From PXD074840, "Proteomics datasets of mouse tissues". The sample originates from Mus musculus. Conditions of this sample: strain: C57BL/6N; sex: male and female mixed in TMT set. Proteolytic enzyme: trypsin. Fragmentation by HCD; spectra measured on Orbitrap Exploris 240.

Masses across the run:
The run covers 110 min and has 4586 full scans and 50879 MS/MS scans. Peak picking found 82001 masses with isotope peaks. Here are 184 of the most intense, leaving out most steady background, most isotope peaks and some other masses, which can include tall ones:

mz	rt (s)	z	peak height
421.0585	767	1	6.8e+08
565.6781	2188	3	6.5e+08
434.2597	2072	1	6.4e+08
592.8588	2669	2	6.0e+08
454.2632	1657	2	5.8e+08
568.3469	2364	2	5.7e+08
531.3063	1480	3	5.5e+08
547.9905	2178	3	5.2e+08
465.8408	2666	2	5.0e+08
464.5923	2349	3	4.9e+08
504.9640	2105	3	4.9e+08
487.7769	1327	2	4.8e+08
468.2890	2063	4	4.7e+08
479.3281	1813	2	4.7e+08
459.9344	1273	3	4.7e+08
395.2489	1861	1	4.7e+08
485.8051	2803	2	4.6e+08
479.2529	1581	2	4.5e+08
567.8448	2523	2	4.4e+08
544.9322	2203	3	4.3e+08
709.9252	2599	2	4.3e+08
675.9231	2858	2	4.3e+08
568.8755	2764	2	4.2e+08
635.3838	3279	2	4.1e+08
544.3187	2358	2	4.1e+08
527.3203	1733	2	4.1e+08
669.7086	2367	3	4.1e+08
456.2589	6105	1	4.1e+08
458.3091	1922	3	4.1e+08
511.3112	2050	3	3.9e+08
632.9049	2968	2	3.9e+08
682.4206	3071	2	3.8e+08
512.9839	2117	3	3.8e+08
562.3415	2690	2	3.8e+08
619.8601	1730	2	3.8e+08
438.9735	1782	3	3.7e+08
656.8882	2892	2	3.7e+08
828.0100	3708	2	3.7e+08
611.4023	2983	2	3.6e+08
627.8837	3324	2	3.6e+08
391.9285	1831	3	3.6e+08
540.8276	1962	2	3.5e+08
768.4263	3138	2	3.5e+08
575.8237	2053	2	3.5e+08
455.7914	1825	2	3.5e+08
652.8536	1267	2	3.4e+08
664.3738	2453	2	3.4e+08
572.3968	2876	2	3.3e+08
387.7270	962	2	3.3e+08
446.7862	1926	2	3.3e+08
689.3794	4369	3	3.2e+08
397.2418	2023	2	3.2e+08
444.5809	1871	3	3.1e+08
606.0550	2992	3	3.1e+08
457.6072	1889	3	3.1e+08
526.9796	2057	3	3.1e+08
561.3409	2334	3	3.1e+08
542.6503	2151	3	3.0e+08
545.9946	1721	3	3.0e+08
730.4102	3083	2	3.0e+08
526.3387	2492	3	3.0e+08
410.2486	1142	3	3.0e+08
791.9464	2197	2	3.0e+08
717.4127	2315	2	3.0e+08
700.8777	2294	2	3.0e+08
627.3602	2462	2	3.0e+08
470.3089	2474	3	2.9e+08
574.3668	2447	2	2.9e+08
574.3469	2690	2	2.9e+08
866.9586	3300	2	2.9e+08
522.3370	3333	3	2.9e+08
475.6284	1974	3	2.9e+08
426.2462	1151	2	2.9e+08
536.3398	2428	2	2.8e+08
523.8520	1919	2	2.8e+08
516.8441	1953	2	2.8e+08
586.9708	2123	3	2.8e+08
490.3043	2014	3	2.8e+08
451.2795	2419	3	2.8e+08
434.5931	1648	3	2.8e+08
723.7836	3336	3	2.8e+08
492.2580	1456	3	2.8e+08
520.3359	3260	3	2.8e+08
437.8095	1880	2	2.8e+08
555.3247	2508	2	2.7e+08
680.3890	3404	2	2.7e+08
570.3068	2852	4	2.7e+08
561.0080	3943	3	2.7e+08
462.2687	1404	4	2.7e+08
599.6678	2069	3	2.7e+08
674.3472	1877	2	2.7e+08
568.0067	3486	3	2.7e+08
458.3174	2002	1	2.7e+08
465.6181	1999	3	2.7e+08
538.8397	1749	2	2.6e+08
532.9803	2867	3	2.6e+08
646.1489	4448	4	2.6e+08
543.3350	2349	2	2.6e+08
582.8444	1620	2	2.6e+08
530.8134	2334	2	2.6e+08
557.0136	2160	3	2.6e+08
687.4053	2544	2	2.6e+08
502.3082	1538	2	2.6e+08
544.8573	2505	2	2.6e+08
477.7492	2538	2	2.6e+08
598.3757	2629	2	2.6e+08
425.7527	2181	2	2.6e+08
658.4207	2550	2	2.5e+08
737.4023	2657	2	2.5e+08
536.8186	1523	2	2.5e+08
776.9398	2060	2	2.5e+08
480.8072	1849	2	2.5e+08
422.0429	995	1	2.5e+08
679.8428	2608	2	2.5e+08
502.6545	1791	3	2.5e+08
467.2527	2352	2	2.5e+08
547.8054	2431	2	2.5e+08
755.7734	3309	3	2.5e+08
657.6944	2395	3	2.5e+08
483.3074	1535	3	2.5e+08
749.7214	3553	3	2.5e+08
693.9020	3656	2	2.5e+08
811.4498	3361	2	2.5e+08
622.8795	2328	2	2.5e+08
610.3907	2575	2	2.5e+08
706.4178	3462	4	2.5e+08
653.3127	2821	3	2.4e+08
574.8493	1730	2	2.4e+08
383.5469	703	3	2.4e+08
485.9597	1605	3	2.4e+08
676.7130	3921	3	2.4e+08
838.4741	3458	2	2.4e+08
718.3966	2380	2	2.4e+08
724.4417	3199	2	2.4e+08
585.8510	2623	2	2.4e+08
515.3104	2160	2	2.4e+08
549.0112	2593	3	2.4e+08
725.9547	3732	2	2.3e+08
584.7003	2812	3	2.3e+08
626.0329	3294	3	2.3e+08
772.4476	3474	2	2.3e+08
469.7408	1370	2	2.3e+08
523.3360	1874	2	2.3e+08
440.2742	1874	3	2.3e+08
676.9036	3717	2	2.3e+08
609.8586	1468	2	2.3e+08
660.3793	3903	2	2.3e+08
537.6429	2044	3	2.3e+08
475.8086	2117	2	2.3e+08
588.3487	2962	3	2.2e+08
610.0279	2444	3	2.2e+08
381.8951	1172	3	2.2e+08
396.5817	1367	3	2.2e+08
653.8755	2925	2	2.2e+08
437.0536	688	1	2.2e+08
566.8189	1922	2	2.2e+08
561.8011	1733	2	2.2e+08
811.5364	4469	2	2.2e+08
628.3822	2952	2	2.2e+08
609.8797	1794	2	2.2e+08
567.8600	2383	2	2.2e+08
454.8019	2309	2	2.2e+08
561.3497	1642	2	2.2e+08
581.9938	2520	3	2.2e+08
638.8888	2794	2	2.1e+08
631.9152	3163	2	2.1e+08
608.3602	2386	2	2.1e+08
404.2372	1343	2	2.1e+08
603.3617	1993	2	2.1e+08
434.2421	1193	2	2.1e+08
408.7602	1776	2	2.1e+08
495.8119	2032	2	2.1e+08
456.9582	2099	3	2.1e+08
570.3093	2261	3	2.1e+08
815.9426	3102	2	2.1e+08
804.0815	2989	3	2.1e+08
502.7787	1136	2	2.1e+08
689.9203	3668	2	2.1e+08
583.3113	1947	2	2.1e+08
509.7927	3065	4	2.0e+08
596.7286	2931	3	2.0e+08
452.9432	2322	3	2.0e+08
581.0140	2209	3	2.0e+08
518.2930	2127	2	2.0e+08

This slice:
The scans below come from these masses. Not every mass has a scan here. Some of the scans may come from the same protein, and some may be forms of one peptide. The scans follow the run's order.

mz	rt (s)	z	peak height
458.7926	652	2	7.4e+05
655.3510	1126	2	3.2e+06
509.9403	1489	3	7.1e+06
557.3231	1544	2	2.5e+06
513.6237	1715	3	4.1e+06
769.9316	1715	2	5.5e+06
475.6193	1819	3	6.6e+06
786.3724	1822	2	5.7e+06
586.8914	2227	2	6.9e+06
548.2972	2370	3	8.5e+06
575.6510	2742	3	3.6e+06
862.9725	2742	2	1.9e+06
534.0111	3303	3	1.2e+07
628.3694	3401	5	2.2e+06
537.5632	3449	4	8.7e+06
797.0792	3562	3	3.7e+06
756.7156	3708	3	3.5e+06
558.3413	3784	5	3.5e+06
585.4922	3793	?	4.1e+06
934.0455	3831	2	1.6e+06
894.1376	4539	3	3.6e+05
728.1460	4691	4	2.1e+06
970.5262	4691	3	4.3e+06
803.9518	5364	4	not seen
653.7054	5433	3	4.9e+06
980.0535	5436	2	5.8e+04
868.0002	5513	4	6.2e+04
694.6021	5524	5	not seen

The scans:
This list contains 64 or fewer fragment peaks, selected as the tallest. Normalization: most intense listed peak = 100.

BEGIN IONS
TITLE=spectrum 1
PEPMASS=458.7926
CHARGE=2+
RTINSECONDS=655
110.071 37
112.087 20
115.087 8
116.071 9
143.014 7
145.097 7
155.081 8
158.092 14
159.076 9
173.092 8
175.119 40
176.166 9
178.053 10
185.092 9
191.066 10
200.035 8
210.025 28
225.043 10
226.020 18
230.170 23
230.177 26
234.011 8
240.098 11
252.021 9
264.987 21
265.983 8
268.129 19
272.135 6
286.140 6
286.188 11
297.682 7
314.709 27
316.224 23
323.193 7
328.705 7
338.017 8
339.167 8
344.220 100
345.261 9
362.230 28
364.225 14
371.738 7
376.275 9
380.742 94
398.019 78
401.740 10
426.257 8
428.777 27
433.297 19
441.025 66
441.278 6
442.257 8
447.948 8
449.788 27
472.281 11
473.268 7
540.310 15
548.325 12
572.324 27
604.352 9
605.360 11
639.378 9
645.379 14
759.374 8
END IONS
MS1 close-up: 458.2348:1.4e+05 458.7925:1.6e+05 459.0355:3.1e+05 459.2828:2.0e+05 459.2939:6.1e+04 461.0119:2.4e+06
Peak assignments: nothing assigned
Assignment: no peptide assigned

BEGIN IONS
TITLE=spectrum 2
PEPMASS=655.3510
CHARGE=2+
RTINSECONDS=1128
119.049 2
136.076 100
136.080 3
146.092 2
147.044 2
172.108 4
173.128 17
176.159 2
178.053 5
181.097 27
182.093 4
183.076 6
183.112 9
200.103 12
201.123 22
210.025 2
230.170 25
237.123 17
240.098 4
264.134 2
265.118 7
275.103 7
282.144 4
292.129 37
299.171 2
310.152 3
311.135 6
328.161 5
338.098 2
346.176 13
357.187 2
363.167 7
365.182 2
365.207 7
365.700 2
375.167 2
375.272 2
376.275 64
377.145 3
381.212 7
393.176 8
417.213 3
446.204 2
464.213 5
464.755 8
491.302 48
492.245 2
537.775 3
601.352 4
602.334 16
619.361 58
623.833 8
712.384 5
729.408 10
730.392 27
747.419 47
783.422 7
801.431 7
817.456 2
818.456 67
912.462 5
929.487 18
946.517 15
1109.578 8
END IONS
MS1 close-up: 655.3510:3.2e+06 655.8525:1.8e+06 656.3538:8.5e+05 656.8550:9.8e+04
Peak assignments: 136.076 is imm. Y, 172.108 is QA-CO internal, 173.128 is a2, 183.112 is b2-H2O, 200.103 is QA internal, 201.123 is b2, 230.170 is tag ion, 237.123 is TY-CO internal, 264.134 is YQ-CO internal, 265.118 is TY internal, 292.129 is YQ internal, 328.161 is QAQ internal, 346.176 is b3-H2O, 363.167 is YQA internal, 365.207 is y4-H2O++, 365.700 is y4-NH3++, 375.167 is TYQ-H2O internal, 376.275 is y1, 393.176 is TYQ internal, 464.213 is TYQA internal, 464.755 is y6-H2O++, 491.302 is y2, 492.245 is b4, 601.352 is y3-H2O, 602.334 is y3-NH3, 619.361 is y3, 729.408 is y4-H2O, 730.392 is y4-NH3, 747.419 is y4, 801.431 is y5-NH3, 818.456 is y5, 929.487 is y6-NH3, 946.517 is y6, 1109.578 is y7
Assignment: VTYQAQQDK(tmt) (0.99)
From: Microsomal triglyceride transfer protein large subunit (Mttp, O08601)

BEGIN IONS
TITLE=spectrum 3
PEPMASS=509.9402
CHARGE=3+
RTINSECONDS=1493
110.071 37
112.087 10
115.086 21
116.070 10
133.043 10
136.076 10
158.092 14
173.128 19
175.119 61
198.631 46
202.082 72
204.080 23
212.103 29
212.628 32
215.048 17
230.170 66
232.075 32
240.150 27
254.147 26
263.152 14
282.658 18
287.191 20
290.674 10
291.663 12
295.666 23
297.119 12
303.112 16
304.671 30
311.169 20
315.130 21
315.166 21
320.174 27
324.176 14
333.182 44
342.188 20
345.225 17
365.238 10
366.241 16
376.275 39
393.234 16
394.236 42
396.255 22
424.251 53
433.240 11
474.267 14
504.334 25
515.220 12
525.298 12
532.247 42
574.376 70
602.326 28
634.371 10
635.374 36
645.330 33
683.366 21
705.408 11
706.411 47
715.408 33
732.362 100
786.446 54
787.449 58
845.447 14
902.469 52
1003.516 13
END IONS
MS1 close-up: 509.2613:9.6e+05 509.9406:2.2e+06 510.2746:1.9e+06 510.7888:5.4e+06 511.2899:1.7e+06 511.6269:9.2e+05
Peak assignments: 110.071 is imm. H, 112.087 is imm. R-NH3, 158.092 is y1-NH3, 175.119 is y1, 212.628 is b2++, 230.170 is tag ion, 254.147 is b3-H2O++, 263.152 is b3++, 287.191 is b1, 304.671 is b4-H2O++, 315.166 is SLN internal, 333.182 is b5-H2O++, 342.188 is b5++, 396.255 is a2, 424.251 is b2, 433.240 is b7-H2O++, 515.220 is y4-NH3, 525.298 is b3, 532.247 is y4, 645.330 is y5, 683.366 is b5, 732.362 is y6, 845.447 is y7, 902.469 is y8, 1003.516 is y9
Assignment: (tmt)-GHTTGLSLNNER (0.99)
From: Microsomal triglyceride transfer protein large subunit (Mttp, O08601)

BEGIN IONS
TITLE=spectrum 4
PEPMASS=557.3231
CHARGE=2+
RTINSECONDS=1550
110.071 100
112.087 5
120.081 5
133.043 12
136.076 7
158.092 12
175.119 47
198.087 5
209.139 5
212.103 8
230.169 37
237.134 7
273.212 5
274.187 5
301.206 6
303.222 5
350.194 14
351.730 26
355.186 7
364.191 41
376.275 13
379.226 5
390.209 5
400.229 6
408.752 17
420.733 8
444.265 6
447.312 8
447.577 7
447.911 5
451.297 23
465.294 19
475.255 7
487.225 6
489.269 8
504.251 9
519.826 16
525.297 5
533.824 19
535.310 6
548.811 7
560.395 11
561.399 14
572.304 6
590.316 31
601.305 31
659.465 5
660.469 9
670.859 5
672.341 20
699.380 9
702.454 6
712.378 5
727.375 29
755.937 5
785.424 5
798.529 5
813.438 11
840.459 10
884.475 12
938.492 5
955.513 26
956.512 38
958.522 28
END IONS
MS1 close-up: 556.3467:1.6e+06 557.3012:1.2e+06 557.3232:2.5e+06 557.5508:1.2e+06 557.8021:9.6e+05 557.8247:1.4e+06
Peak assignments: 110.071 is imm. H, 112.087 is imm. R-NH3, 158.092 is y1-NH3, 175.119 is y1, 230.169 is tag ion, 273.212 is a1, 274.187 is y2, 301.206 is b1, 355.186 is b5-H2O++, 364.191 is b5++, 420.733 is b6++, 489.269 is b3, 548.811 is precursor-NH3++, 572.304 is b4-H2O, 590.316 is b4, 699.380 is a5, 727.375 is b5, 813.438 is y7, 840.459 is b6
Assignment: (tmt)-AGMTHIVR (0.99)
From: Large ribosomal subunit protein uL3 (Rpl3, P27659)

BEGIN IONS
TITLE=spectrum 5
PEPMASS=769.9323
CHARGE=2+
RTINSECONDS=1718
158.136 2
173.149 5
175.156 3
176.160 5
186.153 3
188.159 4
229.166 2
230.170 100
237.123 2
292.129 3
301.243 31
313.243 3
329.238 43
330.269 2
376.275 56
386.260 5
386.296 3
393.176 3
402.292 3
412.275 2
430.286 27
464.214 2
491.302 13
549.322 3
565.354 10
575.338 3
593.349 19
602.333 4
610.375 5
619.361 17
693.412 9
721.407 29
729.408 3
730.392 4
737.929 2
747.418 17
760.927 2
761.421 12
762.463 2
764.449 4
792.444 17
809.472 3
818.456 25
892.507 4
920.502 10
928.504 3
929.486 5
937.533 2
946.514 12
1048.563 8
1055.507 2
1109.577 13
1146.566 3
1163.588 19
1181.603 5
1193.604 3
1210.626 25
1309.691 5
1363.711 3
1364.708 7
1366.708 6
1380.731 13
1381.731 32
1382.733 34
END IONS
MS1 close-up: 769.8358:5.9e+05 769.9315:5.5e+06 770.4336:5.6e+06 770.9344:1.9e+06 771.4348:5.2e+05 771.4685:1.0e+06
Against scan 2, this peptide measures about 229.16 Da heavier. The peaks in common include scan 2's y1, y2, y3, y4, y5, y6 and y7. Moved by the same mass: scan 2's b2 to 430.286, b4 to 721.407.
Peak assignments: 230.170 is tag ion, 292.129 is YQ internal, 301.243 is a1, 329.238 is b1, 376.275 is y1, 393.176 is TYQ internal, 402.292 is a2, 412.275 is b2-H2O, 430.286 is b2, 464.214 is TYQA internal, 491.302 is y2, 565.354 is a3, 575.338 is b3-H2O, 593.349 is b3, 602.333 is y3-NH3, 619.361 is y3, 693.412 is a4, 721.407 is b4, 729.408 is y4-H2O, 730.392 is y4-NH3, 747.418 is y4, 760.927 is precursor-H2O++, 761.421 is precursor-NH3++, 764.449 is a5, 792.444 is b5, 818.456 is y5, 892.507 is a6, 920.502 is b6, 928.504 is y6-H2O, 929.486 is y6-NH3, 946.514 is y6, 1048.563 is b7, 1109.577 is y7, 1146.566 is b8-NH3, 1163.588 is b8, 1193.604 is y8-NH3, 1210.626 is y8
Assignment: (tmt)-VTYQAQQDK(tmt) (0.99)
From: Microsomal triglyceride transfer protein large subunit (Mttp, O08601)

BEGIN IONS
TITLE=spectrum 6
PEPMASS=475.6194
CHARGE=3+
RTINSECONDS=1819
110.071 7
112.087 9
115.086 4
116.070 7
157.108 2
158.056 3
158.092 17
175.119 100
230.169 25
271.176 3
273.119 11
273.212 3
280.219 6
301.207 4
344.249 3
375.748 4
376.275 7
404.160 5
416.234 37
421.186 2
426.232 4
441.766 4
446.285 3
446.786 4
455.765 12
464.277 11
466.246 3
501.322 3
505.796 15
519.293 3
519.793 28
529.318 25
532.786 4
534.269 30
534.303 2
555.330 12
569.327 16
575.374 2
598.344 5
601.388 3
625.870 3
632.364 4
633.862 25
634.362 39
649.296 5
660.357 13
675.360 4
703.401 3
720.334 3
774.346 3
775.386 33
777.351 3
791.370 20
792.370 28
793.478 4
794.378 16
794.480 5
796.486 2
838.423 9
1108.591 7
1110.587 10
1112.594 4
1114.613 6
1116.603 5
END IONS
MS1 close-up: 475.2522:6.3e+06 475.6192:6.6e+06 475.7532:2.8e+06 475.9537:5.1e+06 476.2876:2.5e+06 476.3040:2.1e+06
Peak assignments: 112.087 is imm. R-NH3, 157.108 is y1-H2O, 158.092 is y1-NH3, 175.119 is y1, 230.169 is tag ion, 271.176 is y2-NH3, 375.748 is b2++, 455.765 is b3++, 519.793 is b4++, 569.327 is b5++, 625.870 is b6++, 675.360 is y5, 838.423 is y6
Assignment: (tmt)-K(tmt)YC(cam)QVIR (0.99)
From: Large ribosomal subunit protein uL3 (Rpl3, P27659)

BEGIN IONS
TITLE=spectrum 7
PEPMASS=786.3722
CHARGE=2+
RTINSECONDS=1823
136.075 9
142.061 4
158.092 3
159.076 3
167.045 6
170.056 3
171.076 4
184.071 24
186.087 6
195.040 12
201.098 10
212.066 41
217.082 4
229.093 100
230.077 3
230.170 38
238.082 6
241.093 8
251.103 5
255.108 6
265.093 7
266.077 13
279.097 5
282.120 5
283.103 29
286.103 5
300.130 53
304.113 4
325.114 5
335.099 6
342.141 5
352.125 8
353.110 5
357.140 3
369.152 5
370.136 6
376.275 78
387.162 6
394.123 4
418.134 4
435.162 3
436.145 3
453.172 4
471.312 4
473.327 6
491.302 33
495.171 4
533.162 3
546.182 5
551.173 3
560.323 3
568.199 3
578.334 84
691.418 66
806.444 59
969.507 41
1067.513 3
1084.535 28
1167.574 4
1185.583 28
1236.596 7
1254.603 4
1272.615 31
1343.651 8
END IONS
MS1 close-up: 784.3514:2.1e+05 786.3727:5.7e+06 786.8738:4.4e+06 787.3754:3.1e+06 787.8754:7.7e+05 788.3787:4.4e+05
Peak assignments: 136.075 is imm. Y, 158.092 is NA-CO internal, 159.076 is AS internal, 186.087 is NA internal, 201.098 is a2, 212.066 is b2-NH3, 217.082 is TD internal, 229.093 is b2, 230.170 is tag ion, 251.103 is DY-CO internal, 279.097 is DY internal, 282.120 is b3-H2O, 283.103 is b3-NH3, 286.103 is STD-H2O internal, 300.130 is b3, 304.113 is STD internal, 369.152 is b4-H2O, 370.136 is b4-NH3, 376.275 is y1, 387.162 is b4, 394.123 is DYD internal, 491.302 is y2, 495.171 is TDYD internal, 560.323 is y3-H2O, 578.334 is y3, 691.418 is y4, 806.444 is y5, 969.507 is y6, 1067.513 is y7-NH3, 1084.535 is y7, 1167.574 is y8-H2O, 1185.583 is y8, 1254.603 is y9-H2O, 1272.615 is y9, 1343.651 is y10
Assignment: NNASTDYDLSDK(tmt) (0.99)
From: Large ribosomal subunit protein uL3 (Rpl3, P27659)

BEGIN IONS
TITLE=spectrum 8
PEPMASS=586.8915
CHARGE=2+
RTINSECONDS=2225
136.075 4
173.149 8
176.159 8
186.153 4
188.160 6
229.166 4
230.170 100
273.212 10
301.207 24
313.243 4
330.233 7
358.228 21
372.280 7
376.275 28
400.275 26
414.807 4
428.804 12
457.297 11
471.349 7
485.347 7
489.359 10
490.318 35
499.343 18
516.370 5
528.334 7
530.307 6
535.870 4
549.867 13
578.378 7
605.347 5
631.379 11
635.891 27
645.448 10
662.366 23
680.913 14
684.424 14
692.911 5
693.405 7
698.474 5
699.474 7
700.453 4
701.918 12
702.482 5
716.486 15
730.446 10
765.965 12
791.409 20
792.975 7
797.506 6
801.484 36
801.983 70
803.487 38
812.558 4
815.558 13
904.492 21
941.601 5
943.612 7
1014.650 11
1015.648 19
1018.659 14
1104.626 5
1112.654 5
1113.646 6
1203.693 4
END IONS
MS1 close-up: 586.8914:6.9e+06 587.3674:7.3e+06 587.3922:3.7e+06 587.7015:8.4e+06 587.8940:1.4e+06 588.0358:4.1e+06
Peak assignments: 230.170 is tag ion, 330.233 is a1, 358.228 is b1, 376.275 is y1, 457.297 is b2, 471.349 is y2-H2O, 489.359 is y2, 528.334 is b3, 578.378 is precursor-NH3++, 645.448 is y4, 684.424 is b5, 716.486 is y5, 797.506 is b6, 815.558 is y6
Assignment: (tmt)-QVAGVIK(tmt) (0.95)
From: Microsomal triglyceride transfer protein large subunit (Mttp, O08601)
Likely co-fragmented peptide: (tmt)-AVVK(tmt)LEGDNK(tmt), charge 3, m/z 587.37; its peaks: 400.275 is b2, 490.318 is y2, 499.343 is b3, 605.347 is y3, 662.366 is y4, 791.409 is y5, 904.492 is y6

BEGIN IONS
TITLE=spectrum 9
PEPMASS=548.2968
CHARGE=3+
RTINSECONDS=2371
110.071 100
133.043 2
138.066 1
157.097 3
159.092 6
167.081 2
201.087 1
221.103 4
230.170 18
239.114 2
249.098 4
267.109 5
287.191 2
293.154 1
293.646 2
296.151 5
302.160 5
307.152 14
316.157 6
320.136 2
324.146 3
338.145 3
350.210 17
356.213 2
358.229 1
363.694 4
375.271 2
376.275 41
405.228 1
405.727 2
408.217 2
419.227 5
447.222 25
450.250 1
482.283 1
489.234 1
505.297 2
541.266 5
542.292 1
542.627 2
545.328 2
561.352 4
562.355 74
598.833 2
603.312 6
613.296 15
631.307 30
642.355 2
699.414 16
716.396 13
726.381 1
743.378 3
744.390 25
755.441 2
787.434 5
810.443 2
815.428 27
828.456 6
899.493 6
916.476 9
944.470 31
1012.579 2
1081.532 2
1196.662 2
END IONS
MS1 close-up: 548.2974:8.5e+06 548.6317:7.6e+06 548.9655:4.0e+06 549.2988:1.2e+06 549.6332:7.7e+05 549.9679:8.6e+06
Peak assignments: 110.071 is imm. H, 133.043 is imm. C(cam), 159.092 is imm. W, 201.087 is AE internal, 230.170 is tag ion, 239.114 is EH-CO internal, 249.098 is EH-H2O internal, 267.109 is EH internal, 287.191 is b1, 296.151 is HW-CO internal, 320.136 is AEH-H2O internal, 324.146 is HW internal, 338.145 is AEH internal, 350.210 is y3++, 376.275 is y1, 405.727 is y4-H2O++, 419.227 is a2, 447.222 is b2, 450.250 is y5++, 541.266 is b8++, 542.292 is precursor-H2O+++, 542.627 is precursor-NH3+++, 545.328 is y2-NH3, 562.355 is y2, 598.833 is y8++, 603.312 is a4, 613.296 is b4-H2O, 631.307 is b4, 699.414 is y3, 716.396 is a5, 726.381 is b5-H2O, 744.390 is b5, 787.434 is a6, 810.443 is y4-H2O, 815.428 is b6, 828.456 is y4, 899.493 is y5, 916.476 is a7, 944.470 is b7, 1012.579 is y6, 1081.532 is b8, 1196.662 is y8
Assignment: (tmt)-GC(cam)PSLAEHWK(tmt) (0.99)
From: Microsomal triglyceride transfer protein large subunit (Mttp, O08601)

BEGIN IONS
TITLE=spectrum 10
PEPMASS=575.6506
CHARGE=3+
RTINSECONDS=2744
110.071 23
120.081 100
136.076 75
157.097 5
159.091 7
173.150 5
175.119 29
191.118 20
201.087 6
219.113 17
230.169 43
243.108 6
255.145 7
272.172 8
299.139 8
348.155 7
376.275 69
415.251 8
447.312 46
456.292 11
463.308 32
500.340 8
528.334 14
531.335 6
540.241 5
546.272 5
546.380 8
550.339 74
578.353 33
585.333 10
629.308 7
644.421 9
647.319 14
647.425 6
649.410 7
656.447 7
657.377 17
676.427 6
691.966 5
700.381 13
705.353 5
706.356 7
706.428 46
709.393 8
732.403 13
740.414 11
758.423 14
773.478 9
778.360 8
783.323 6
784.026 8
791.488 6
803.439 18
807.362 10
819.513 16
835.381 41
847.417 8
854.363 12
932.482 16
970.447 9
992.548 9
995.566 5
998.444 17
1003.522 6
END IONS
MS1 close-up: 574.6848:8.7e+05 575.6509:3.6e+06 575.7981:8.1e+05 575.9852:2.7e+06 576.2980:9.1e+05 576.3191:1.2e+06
Peak assignments: 120.081 is imm. F, 230.169 is tag ion, 376.275 is y1, 463.308 is y2, 550.339 is y3, 649.410 is y4, 706.428 is y5, 807.362 is b8, 819.513 is y6
Assignment: SGFTTANQVLGVSSK(tmt) (0.99)
From: Microsomal triglyceride transfer protein large subunit (Mttp, O08601)

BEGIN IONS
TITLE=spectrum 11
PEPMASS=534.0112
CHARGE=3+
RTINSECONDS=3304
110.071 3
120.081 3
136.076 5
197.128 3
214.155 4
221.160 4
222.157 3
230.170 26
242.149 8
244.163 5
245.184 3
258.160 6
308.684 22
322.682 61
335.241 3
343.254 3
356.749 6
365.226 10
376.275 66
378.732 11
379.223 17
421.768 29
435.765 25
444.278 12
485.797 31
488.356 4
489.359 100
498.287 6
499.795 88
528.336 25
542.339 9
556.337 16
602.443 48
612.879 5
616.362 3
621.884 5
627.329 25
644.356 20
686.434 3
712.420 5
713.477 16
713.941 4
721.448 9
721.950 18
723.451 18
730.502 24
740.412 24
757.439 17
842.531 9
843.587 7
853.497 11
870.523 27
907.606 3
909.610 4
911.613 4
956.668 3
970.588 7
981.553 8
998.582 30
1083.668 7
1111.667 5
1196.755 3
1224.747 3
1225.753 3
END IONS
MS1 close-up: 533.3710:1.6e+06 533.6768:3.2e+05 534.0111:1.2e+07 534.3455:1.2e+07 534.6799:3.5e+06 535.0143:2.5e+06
Peak assignments: 214.155 is LQ-CO internal, 230.170 is tag ion, 242.149 is LQ internal, 245.184 is y2++, 258.160 is b2++, 322.682 is b3++, 376.275 is y1, 379.223 is b4++, 435.765 is b5++, 489.359 is y2, 498.287 is b2-NH3, 499.795 is b6++, 528.336 is precursor-NH3+++, 556.337 is b7++, 602.443 is y3, 612.879 is b8++, 616.362 is a3, 627.329 is b3-NH3, 644.356 is b3, 713.477 is y4-NH3, 730.502 is y4, 740.412 is b4-NH3, 757.439 is b4, 842.531 is a5, 843.587 is y5, 853.497 is b5-NH3, 870.523 is b5, 956.668 is y6, 970.588 is a6, 981.553 is b6-NH3, 998.582 is b6, 1083.668 is a7, 1111.667 is b7, 1196.755 is a8, 1224.747 is b8, 1225.753 is b8 M+1
Assignment: (tmt)-REEILQILK(tmt) (0.99)
From: Microsomal triglyceride transfer protein large subunit (Mttp, O08601)

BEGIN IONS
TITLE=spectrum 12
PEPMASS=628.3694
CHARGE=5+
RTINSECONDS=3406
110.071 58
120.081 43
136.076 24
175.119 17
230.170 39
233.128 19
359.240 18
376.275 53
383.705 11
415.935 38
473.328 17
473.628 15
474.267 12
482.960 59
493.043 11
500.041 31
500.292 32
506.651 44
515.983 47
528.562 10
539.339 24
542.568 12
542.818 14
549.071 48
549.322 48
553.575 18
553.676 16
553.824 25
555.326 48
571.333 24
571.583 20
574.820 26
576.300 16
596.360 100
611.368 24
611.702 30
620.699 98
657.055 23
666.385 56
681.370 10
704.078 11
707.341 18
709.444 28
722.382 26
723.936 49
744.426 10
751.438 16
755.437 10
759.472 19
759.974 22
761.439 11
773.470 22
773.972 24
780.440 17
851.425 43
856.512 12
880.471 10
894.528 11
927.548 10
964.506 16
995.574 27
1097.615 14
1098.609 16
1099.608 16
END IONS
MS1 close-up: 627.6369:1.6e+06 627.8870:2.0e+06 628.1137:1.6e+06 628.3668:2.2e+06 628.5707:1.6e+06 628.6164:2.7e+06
Peak assignments: 110.071 is imm. H, 120.081 is imm. F, 136.076 is imm. Y, 230.170 is tag ion, 376.275 is y1, 539.339 is y2, 555.326 is b9+++, 574.820 is b6++, 596.360 is y3, 620.699 is b11+++, 666.385 is b12+++, 704.078 is b13+++, 709.444 is y4, 761.439 is b15+++, 856.512 is y5, 927.548 is y6
Assignment: (tmt)-SFPK(tmt)DDASK(tmt)PVHLTAFLGYK(tmt) (0.99)
From: Large ribosomal subunit protein uL3 (Rpl3, P27659)

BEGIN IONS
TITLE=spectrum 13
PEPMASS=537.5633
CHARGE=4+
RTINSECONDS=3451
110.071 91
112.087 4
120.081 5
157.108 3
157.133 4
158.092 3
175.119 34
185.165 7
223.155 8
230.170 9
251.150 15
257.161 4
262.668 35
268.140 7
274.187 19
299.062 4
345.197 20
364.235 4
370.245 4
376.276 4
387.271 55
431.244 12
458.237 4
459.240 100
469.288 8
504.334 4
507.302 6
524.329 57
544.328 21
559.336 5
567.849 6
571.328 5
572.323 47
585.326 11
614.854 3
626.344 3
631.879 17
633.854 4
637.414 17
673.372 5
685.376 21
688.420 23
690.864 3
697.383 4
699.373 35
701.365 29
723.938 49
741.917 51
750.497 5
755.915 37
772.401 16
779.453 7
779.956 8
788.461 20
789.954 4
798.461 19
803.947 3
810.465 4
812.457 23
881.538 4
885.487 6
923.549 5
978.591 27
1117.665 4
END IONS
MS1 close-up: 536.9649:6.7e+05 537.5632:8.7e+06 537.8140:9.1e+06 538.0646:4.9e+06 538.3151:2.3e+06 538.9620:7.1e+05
Peak assignments: 110.071 is imm. H, 112.087 is imm. R-NH3, 157.108 is y1-H2O, 158.092 is y1-NH3, 175.119 is y1, 223.155 is LH-CO internal, 230.170 is tag ion, 251.150 is LH internal, 257.161 is y2-NH3, 262.668 is y4++, 274.187 is y2, 345.197 is b1, 364.235 is LLH internal, 370.245 is y3-NH3, 387.271 is y3, 431.244 is a2, 459.240 is b2, 469.288 is ALQR internal, 507.302 is y4-NH3, 524.329 is y4, 544.328 is a3, 559.336 is y9-NH3++, 567.849 is y9++, 572.323 is b3, 585.326 is b8++, 631.879 is y10++, 633.854 is b9++, 637.414 is y5, 673.372 is a4, 688.420 is y11++, 690.864 is b10-NH3++, 699.373 is b10++, 701.365 is b4, 723.938 is y12++, 750.497 is y6, 755.915 is b11++, 772.401 is b5, 779.453 is y13-H2O++, 779.956 is y13-H2O++ M+1, 788.461 is y13++, 803.947 is b12-NH3++, 812.457 is b12++, 881.538 is y7, 885.487 is b6, 978.591 is y8, 1117.665 is y9-NH3
Assignment: (tmt)-DNLEALQRPMLLHLVR (0.99)
From: Microsomal triglyceride transfer protein large subunit (Mttp, O08601)

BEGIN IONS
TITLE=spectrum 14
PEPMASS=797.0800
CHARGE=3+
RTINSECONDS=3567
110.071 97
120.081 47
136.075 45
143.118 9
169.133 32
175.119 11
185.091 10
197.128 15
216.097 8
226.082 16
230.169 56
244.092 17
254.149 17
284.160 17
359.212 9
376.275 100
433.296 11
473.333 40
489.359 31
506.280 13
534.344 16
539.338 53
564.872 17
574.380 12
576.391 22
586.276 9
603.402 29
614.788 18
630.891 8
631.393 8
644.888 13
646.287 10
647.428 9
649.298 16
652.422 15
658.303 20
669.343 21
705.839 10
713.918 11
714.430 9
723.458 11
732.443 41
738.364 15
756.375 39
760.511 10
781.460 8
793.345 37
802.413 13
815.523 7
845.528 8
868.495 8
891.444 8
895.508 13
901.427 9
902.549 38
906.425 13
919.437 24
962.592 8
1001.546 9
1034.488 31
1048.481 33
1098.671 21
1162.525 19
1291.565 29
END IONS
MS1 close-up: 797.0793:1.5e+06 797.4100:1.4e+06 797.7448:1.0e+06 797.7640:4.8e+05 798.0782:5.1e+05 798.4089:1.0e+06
Peak assignments: 120.081 is imm. F, 136.075 is imm. Y, 169.133 is PV-CO internal, 197.128 is PV internal, 216.097 is EN-CO internal, 226.082 is EN-H2O internal, 230.169 is tag ion, 244.092 is EN internal, 254.149 is PVG internal, 359.212 is b1, 376.275 is y1, 489.359 is y2, 506.280 is b2, 603.402 is y3, 669.343 is b3, 714.430 is y4-H2O, 732.443 is y4, 738.364 is b4-H2O, 756.375 is b4, 845.528 is y5, 891.444 is a5, 901.427 is b5-H2O, 902.549 is y6, 919.437 is b5, 1048.481 is b6, 1098.671 is y8, 1162.525 is b7, 1291.565 is b8
Assignment: (tmt)-EFYSYENEPVGIENLK(tmt) (0.99)
From: Microsomal triglyceride transfer protein large subunit (Mttp, O08601)

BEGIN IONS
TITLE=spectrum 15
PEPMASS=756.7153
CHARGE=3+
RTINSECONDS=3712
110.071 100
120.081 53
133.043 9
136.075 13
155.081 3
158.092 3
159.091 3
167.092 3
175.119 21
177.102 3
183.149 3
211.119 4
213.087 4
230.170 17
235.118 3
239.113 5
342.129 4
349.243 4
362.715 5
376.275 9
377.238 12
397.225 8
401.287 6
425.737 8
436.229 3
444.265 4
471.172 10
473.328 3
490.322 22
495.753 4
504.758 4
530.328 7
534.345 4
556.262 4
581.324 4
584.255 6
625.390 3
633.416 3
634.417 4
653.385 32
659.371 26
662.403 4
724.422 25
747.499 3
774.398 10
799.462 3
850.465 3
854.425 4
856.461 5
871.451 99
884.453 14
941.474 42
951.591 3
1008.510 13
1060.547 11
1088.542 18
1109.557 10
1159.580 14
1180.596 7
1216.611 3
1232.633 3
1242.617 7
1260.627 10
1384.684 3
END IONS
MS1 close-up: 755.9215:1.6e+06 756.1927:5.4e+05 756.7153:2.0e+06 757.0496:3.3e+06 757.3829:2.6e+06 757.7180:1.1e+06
Peak assignments: 110.071 is imm. H, 120.081 is imm. F, 133.043 is imm. C(cam), 136.075 is imm. Y, 158.092 is y1-NH3, 175.119 is y1, 211.119 is TH-CO internal, 213.087 is PD internal, 230.170 is tag ion, 235.118 is HP internal, 239.113 is TH internal, 342.129 is PDE internal, 349.243 is a1, 377.238 is b1, 401.287 is y3, 436.229 is y7++, 471.172 is PDEE internal, 490.322 is b2, 495.753 is y8-H2O++, 504.758 is y8++, 530.328 is y4, 584.255 is PDEEL internal, 625.390 is a3, 653.385 is b3, 659.371 is y5, 724.422 is b4, 774.398 is y6, 854.425 is y7-NH3, 856.461 is a5, 871.451 is y7, 884.453 is b5, 941.474 is b6, 1008.510 is y8, 1060.547 is a7, 1088.542 is b7, 1109.557 is y9, 1159.580 is b8, 1180.596 is y10, 1232.633 is a9, 1242.617 is b9-H2O, 1260.627 is b9, 1384.684 is y12
Assignment: (tmt)-FLYAC(cam)GFATHPDEELLR (0.99)
From: Microsomal triglyceride transfer protein large subunit (Mttp, O08601)

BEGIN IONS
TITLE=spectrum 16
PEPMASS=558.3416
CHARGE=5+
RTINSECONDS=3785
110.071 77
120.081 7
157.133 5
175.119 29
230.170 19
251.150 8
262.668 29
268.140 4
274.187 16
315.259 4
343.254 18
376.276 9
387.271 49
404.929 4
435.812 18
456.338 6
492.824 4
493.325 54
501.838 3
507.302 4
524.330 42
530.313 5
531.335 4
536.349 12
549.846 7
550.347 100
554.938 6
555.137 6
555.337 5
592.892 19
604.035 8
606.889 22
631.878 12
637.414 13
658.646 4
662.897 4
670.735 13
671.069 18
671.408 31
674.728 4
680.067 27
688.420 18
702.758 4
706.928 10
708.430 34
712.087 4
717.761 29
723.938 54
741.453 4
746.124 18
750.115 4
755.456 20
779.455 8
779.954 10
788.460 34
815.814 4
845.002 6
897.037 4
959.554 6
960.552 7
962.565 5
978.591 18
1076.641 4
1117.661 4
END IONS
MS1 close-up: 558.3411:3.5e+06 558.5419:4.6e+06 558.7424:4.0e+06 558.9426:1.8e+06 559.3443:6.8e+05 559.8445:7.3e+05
Compared with scan 13, the neutral mass is about 640.45 Da heavier. The peaks in common include scan 13's y4, y4++, y5, y8, y10++, y11++, y12++ and y13++.
Peak assignments: 110.071 is imm. H, 175.119 is y1, 230.170 is tag ion, 251.150 is LH internal, 262.668 is y4++, 274.187 is y2, 315.259 is a1, 343.254 is b1, 387.271 is y3, 435.812 is b4++, 456.338 is b2, 493.325 is b5++, 507.302 is y4-NH3, 524.330 is y4, 530.313 is GK(tmt)D internal, 550.347 is b6++, 554.938 is precursor-NH3^5, 555.137 is precursor-NH3^5 M+1, 555.337 is precursor-NH3^5 M+2, 604.035 is b12+++, 606.889 is b7++, 631.878 is y10++, 637.414 is y5, 662.897 is b8-NH3++, 671.408 is b8++, 680.067 is b14+++, 688.420 is y11++, 706.928 is b9++, 717.761 is b15+++, 723.938 is y12++, 755.456 is b16+++, 779.455 is y13-H2O++, 779.954 is y13-NH3++, 788.460 is y13++, 815.814 is y19+++, 845.002 is y14++, 897.037 is b12-NH3++, 978.591 is y8, 1117.661 is y9-NH3
Assignment: (tmt)-IIGK(tmt)DNLEALQRPMLLHLVR (0.99)
From: Microsomal triglyceride transfer protein large subunit (Mttp, O08601)

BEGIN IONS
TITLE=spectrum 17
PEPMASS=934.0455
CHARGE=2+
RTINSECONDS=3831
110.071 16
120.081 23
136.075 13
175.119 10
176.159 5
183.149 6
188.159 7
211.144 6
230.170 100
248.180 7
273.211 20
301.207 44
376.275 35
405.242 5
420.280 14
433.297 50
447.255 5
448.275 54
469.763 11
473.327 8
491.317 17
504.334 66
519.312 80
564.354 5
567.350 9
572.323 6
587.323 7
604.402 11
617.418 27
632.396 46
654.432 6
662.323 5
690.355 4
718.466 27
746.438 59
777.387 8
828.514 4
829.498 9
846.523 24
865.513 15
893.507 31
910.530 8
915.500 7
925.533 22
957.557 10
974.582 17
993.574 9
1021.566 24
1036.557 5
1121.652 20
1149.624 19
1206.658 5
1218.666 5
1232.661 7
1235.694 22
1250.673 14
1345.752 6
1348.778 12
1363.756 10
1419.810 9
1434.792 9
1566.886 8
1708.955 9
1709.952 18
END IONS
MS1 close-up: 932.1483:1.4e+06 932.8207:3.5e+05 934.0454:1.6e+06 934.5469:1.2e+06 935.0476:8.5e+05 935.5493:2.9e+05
Peak assignments: 120.081 is imm. F, 230.170 is tag ion, 273.211 is a1, 301.207 is b1, 376.275 is y1, 420.280 is a2, 433.297 is y2, 448.275 is b2, 491.317 is a3, 504.334 is y3, 519.312 is b3, 604.402 is a4, 617.418 is y4, 632.396 is b4, 718.466 is y5, 746.438 is b5, 828.514 is y6-H2O, 829.498 is y6-NH3, 846.523 is y6, 865.513 is a6, 893.507 is b6, 925.533 is precursor-NH3++, 957.557 is y7-NH3, 974.582 is y7, 993.574 is a7, 1021.566 is b7, 1121.652 is y8, 1149.624 is b8, 1218.666 is y9-NH3, 1232.661 is b9-H2O, 1235.694 is y9, 1250.673 is b9, 1345.752 is b10-H2O, 1348.778 is y10, 1363.756 is b10, 1419.810 is y11, 1434.792 is b11, 1566.886 is y12
Assignment: (tmt)-AFALNFQQTIAGK(tmt) (0.99)
From: Microsomal triglyceride transfer protein large subunit (Mttp, O08601)

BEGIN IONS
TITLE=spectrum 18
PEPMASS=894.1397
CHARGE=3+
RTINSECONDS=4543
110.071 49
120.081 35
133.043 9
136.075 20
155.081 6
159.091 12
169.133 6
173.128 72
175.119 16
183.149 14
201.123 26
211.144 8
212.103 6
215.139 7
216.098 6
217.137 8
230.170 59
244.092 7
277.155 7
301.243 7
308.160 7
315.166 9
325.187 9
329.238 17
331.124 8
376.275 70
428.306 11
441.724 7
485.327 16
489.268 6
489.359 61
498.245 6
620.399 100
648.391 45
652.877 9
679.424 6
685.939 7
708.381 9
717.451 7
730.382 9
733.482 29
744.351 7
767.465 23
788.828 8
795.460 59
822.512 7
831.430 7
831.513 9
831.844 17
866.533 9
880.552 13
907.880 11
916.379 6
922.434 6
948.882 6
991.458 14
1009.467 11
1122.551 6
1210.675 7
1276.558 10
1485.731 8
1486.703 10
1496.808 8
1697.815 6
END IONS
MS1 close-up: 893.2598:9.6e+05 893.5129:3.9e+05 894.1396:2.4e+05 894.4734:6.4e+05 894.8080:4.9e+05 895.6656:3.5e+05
Peak assignments: 110.071 is imm. H, 120.081 is imm. F, 136.075 is imm. Y, 173.128 is a2, 183.149 is PL-CO internal, 201.123 is b2, 211.144 is PL internal, 212.103 is NP internal, 216.098 is TN internal, 230.170 is tag ion, 315.166 is b3, 325.187 is INP internal, 331.124 is TND internal, 376.275 is y1, 489.359 is y2, 620.399 is y3, 733.482 is y4, 880.552 is y5, 1210.675 is y8
Assignment: SINPLGGFVHYGEVTNDFIMLK(tmt) (0.90)
From: Large ribosomal subunit protein uL3 (Rpl3, P27659)

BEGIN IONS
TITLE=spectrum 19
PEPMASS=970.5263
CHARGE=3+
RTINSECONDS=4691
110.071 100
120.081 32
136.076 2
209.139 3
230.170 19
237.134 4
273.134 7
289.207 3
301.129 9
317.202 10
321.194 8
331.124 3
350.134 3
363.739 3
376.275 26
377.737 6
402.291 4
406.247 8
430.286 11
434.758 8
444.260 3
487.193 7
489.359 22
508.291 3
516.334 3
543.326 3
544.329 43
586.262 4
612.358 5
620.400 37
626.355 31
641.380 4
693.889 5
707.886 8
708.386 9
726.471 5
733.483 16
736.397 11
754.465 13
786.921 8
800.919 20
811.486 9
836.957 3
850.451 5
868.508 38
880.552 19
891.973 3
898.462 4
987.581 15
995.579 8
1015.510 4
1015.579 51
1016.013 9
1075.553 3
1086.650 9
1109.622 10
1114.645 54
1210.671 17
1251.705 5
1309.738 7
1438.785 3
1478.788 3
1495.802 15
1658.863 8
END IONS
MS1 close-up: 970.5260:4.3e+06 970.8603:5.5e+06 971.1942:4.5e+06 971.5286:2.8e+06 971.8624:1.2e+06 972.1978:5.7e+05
Relative to scan 18, this peptide measures about 229.16 Da heavier. Shared peaks include that scan's y1, y2, y3, y4, y5 and y8. Shifted by that mass: scan 18's b2 to 430.286, b3 to 544.329.
Peak assignments: 110.071 is imm. H, 120.081 is imm. F, 136.076 is imm. Y, 209.139 is VH-CO internal, 230.170 is tag ion, 237.134 is VH internal, 273.134 is HY-CO internal, 289.207 is a1, 301.129 is HY internal, 317.202 is b1, 331.124 is TND internal, 350.134 is YGE internal, 376.275 is y1, 402.291 is a2, 430.286 is b2, 487.193 is HYGE internal, 489.359 is y2, 516.334 is a3, 544.329 is b3, 620.400 is y3, 626.355 is b10++, 641.380 is b4, 707.886 is b11++, 708.386 is b11++ M+1, 726.471 is a5, 733.483 is y4, 736.397 is b12++, 754.465 is b5, 800.919 is b13++, 811.486 is b6, 850.451 is b14++, 868.508 is b7, 880.552 is y5, 891.973 is b15-H2O++, 898.462 is y13++, 987.581 is a8, 995.579 is y6, 1015.510 is b17++, 1015.579 is b8, 1016.013 is b17++ M+1, 1086.650 is a9, 1109.622 is y7, 1114.645 is b9, 1210.671 is y8, 1251.705 is b10, 1309.738 is y9, 1438.785 is y10, 1478.788 is y11-NH3, 1495.802 is y11, 1658.863 is y12
Assignment: (tmt)-SINPLGGFVHYGEVTNDFIMLK(tmt) (0.99)
From: Large ribosomal subunit protein uL3 (Rpl3, P27659)

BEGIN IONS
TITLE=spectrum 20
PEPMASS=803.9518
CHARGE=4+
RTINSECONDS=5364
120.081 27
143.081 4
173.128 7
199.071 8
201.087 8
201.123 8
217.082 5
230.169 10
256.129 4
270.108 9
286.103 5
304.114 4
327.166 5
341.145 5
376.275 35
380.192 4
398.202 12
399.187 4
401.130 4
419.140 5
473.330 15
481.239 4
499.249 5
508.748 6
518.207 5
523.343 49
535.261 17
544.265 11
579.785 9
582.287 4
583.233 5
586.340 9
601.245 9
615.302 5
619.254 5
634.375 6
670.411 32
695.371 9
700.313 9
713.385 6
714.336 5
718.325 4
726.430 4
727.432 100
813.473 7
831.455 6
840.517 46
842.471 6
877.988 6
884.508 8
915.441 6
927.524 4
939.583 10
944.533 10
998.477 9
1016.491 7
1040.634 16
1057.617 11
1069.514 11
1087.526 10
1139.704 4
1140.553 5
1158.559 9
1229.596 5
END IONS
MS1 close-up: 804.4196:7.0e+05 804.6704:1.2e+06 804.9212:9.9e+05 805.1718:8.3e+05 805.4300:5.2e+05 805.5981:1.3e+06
Peak assignments: 120.081 is imm. F, 230.169 is tag ion, 586.340 is b3, 813.473 is y6, 842.471 is b11++, 877.988 is b12++, 884.508 is y7, 927.524 is b13++
Assignment: (tmt)-NLEPENLSK(tmt)AEAVQSFLAFIQHLR (0.90)
From: Microsomal triglyceride transfer protein large subunit (Mttp, O08601)

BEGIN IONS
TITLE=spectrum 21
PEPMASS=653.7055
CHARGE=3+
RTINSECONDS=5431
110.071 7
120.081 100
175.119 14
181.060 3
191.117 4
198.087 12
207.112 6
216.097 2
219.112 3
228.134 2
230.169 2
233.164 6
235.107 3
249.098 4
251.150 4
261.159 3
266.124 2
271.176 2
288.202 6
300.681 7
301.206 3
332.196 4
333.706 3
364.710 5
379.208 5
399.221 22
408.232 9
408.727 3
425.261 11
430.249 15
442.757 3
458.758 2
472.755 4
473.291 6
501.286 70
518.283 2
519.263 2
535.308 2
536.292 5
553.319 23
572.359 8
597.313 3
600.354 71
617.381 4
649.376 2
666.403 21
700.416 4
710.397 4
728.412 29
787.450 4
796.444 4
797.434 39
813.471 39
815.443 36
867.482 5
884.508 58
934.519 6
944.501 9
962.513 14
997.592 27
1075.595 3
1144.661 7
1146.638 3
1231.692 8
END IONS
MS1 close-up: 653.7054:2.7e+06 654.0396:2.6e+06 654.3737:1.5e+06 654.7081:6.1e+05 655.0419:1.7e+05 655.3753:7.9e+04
Peak assignments: 110.071 is imm. H, 120.081 is imm. F, 175.119 is y1, 191.117 is AF-CO internal, 198.087 is QS-H2O internal, 207.112 is SF-CO internal, 216.097 is QS internal, 219.112 is AF internal, 228.134 is VQ internal, 230.169 is tag ion, 233.164 is FL-CO internal, 235.107 is SF internal, 251.150 is HL internal, 261.159 is FL internal, 266.124 is QH internal, 271.176 is y2-NH3, 288.202 is y2, 301.206 is b1, 332.196 is FLA internal, 333.706 is y5++, 379.208 is IQH internal, 408.232 is y3-NH3, 425.261 is y3, 430.249 is b2, 442.757 is y7++, 473.291 is a3, 501.286 is b3, 535.308 is y4-H2O, 536.292 is y4-NH3, 553.319 is y4, 572.359 is a4, 600.354 is b4, 649.376 is y5-NH3, 666.403 is y5, 700.416 is a5, 710.397 is b5-H2O, 728.412 is b5, 787.450 is a6, 796.444 is y6-NH3, 797.434 is b6-H2O, 813.471 is y6, 815.443 is b6, 867.482 is y7-NH3, 884.508 is y7, 934.519 is a7, 944.501 is b7-H2O, 962.513 is b7, 997.592 is y8, 1075.595 is b8, 1144.661 is y9, 1146.638 is b9, 1231.692 is y10
Assignment: (tmt)-AEAVQSFLAFIQHLR (0.99)
From: Microsomal triglyceride transfer protein large subunit (Mttp, O08601)

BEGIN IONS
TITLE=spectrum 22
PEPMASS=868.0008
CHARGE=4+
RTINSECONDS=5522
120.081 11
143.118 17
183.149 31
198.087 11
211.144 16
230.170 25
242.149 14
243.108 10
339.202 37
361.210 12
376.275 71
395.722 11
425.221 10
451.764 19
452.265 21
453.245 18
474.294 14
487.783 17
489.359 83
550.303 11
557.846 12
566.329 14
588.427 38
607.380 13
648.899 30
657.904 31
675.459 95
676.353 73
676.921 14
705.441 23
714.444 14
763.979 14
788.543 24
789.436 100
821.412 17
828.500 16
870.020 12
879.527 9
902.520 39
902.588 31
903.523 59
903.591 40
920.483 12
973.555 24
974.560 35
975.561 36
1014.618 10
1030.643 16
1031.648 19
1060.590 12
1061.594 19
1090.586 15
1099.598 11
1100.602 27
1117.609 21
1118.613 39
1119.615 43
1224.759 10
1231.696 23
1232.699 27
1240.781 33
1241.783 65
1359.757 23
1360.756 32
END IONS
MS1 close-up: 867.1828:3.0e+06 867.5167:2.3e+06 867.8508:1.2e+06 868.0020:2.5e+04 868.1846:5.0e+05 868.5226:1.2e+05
Peak assignments: 230.170 is tag ion, 557.846 is b6++, 607.380 is b7++, 648.899 is b8-H2O++, 657.904 is b8++, 705.441 is b9-H2O++, 714.444 is b9++, 763.979 is b10++, 821.412 is y7, 828.500 is b11++, 870.020 is b12-H2O++, 920.483 is y8, 1090.586 is y10, 1119.615 is y21-H2O++
Assignment: (tmt)-K(tmt)EVVEAVTIVETPPMVVVGIVGYVETPR (0.90)
From: Large ribosomal subunit protein uL3 (Rpl3, P27659)
Likely co-fragmented peptide: (tmt)-MISDLIASGIQPLQNLSVLK(tmt), charge 3, m/z 866.85; its peaks: 376.275 is y1, 474.294 is b2, 489.359 is y2, 588.427 is y3, 675.459 is y4, 676.353 is b4, 788.543 is y5, 789.436 is b5, 902.520 is b6, 902.588 is y6, 973.555 is b7, 1030.643 is y7, 1060.590 is b8, 1117.609 is b9, 1240.781 is y9

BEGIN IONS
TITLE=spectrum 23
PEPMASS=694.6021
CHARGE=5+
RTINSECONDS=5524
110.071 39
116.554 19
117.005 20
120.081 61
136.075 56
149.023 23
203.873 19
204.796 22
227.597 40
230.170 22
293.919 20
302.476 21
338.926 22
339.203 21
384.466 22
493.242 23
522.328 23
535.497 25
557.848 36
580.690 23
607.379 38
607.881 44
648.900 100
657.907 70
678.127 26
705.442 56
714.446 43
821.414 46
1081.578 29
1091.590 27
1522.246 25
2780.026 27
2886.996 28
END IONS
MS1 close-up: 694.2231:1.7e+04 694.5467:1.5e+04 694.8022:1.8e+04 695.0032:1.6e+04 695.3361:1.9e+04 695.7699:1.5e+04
The same neutral mass as scan 22, at another charge and at about the same time. Shared peaks include scan 22's b6++, b7++, b8++, b9++ and y7.
Peak assignments: 136.075 is imm. Y, 230.170 is tag ion, 522.328 is b5++, 557.848 is b6++, 607.379 is b7++, 607.881 is b7++ M+1, 648.900 is b8-H2O++, 657.907 is b8++, 705.442 is b9-H2O++, 714.446 is b9++, 821.414 is y7
Assignment: (tmt)-K(tmt)EVVEAVTIVETPPMVVVGIVGYVETPR (0.60)
From: Large ribosomal subunit protein uL3 (Rpl3, P27659), if the peptide is right

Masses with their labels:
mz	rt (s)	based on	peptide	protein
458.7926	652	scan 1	unknown	-
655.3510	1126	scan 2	VTYQAQQDK(tmt)	Mttp
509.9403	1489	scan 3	(tmt)-GHTTGLSLNNER	Mttp
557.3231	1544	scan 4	(tmt)-AGMTHIVR	Rpl3
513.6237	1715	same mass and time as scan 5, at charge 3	(tmt)-VTYQAQQDK(tmt)	Mttp
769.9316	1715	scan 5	(tmt)-VTYQAQQDK(tmt)	Mttp
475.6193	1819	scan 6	(tmt)-K(tmt)YC(cam)QVIR	Rpl3
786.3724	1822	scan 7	NNASTDYDLSDK(tmt)	Rpl3
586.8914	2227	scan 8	(tmt)-QVAGVIK(tmt)	Mttp
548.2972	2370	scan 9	(tmt)-GC(cam)PSLAEHWK(tmt)	Mttp
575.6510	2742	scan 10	SGFTTANQVLGVSSK(tmt)	Mttp
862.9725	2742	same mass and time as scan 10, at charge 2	SGFTTANQVLGVSSK(tmt)	Mttp
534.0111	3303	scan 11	(tmt)-REEILQILK(tmt)	Mttp
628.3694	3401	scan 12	(tmt)-SFPK(tmt)DDASK(tmt)PVHLTAFLGYK(tmt)	Rpl3
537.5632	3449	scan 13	(tmt)-DNLEALQRPMLLHLVR	Mttp
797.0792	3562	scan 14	(tmt)-EFYSYENEPVGIENLK(tmt)	Mttp
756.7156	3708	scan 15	(tmt)-FLYAC(cam)GFATHPDEELLR	Mttp
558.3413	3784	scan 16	(tmt)-IIGK(tmt)DNLEALQRPMLLHLVR	Mttp
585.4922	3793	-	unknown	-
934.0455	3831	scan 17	(tmt)-AFALNFQQTIAGK(tmt)	Mttp
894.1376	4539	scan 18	SINPLGGFVHYGEVTNDFIMLK(tmt)	Rpl3
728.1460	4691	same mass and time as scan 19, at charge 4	(tmt)-SINPLGGFVHYGEVTNDFIMLK(tmt)	Rpl3
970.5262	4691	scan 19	(tmt)-SINPLGGFVHYGEVTNDFIMLK(tmt)	Rpl3
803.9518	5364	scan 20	(tmt)-NLEPENLSK(tmt)AEAVQSFLAFIQHLR	Mttp
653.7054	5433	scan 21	(tmt)-AEAVQSFLAFIQHLR	Mttp
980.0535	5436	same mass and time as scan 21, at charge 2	(tmt)-AEAVQSFLAFIQHLR	Mttp
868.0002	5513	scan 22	(tmt)-K(tmt)EVVEAVTIVETPPMVVVGIVGYVETPR	Rpl3
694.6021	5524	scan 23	(tmt)-K(tmt)EVVEAVTIVETPPMVVVGIVGYVETPR (uncertain)	Rpl3, if the peptide is right

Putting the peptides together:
- Scans 2, 3, 5, 8, 9, 10, 11, 13, 14, 15, 16, 17, 20 and 21: 13 peptides of Microsomal triglyceride transfer protein large subunit (Mttp, O08601). These scans cover residues 21-32, 110-129, 134-149, 176-184, 199-213, 237-249, 272-278, 300-309, 314-337, 341-349 and 393-409 of its 894 residues.
- Scans 4, 6, 7, 12, 18, 19 and 22: 6 peptides of Large ribosomal subunit protein uL3 (Rpl3, P27659). These scans cover residues 31-58, 70-97, 155-161 and 301-334 of its 403 residues. Scan 23 may belong here too.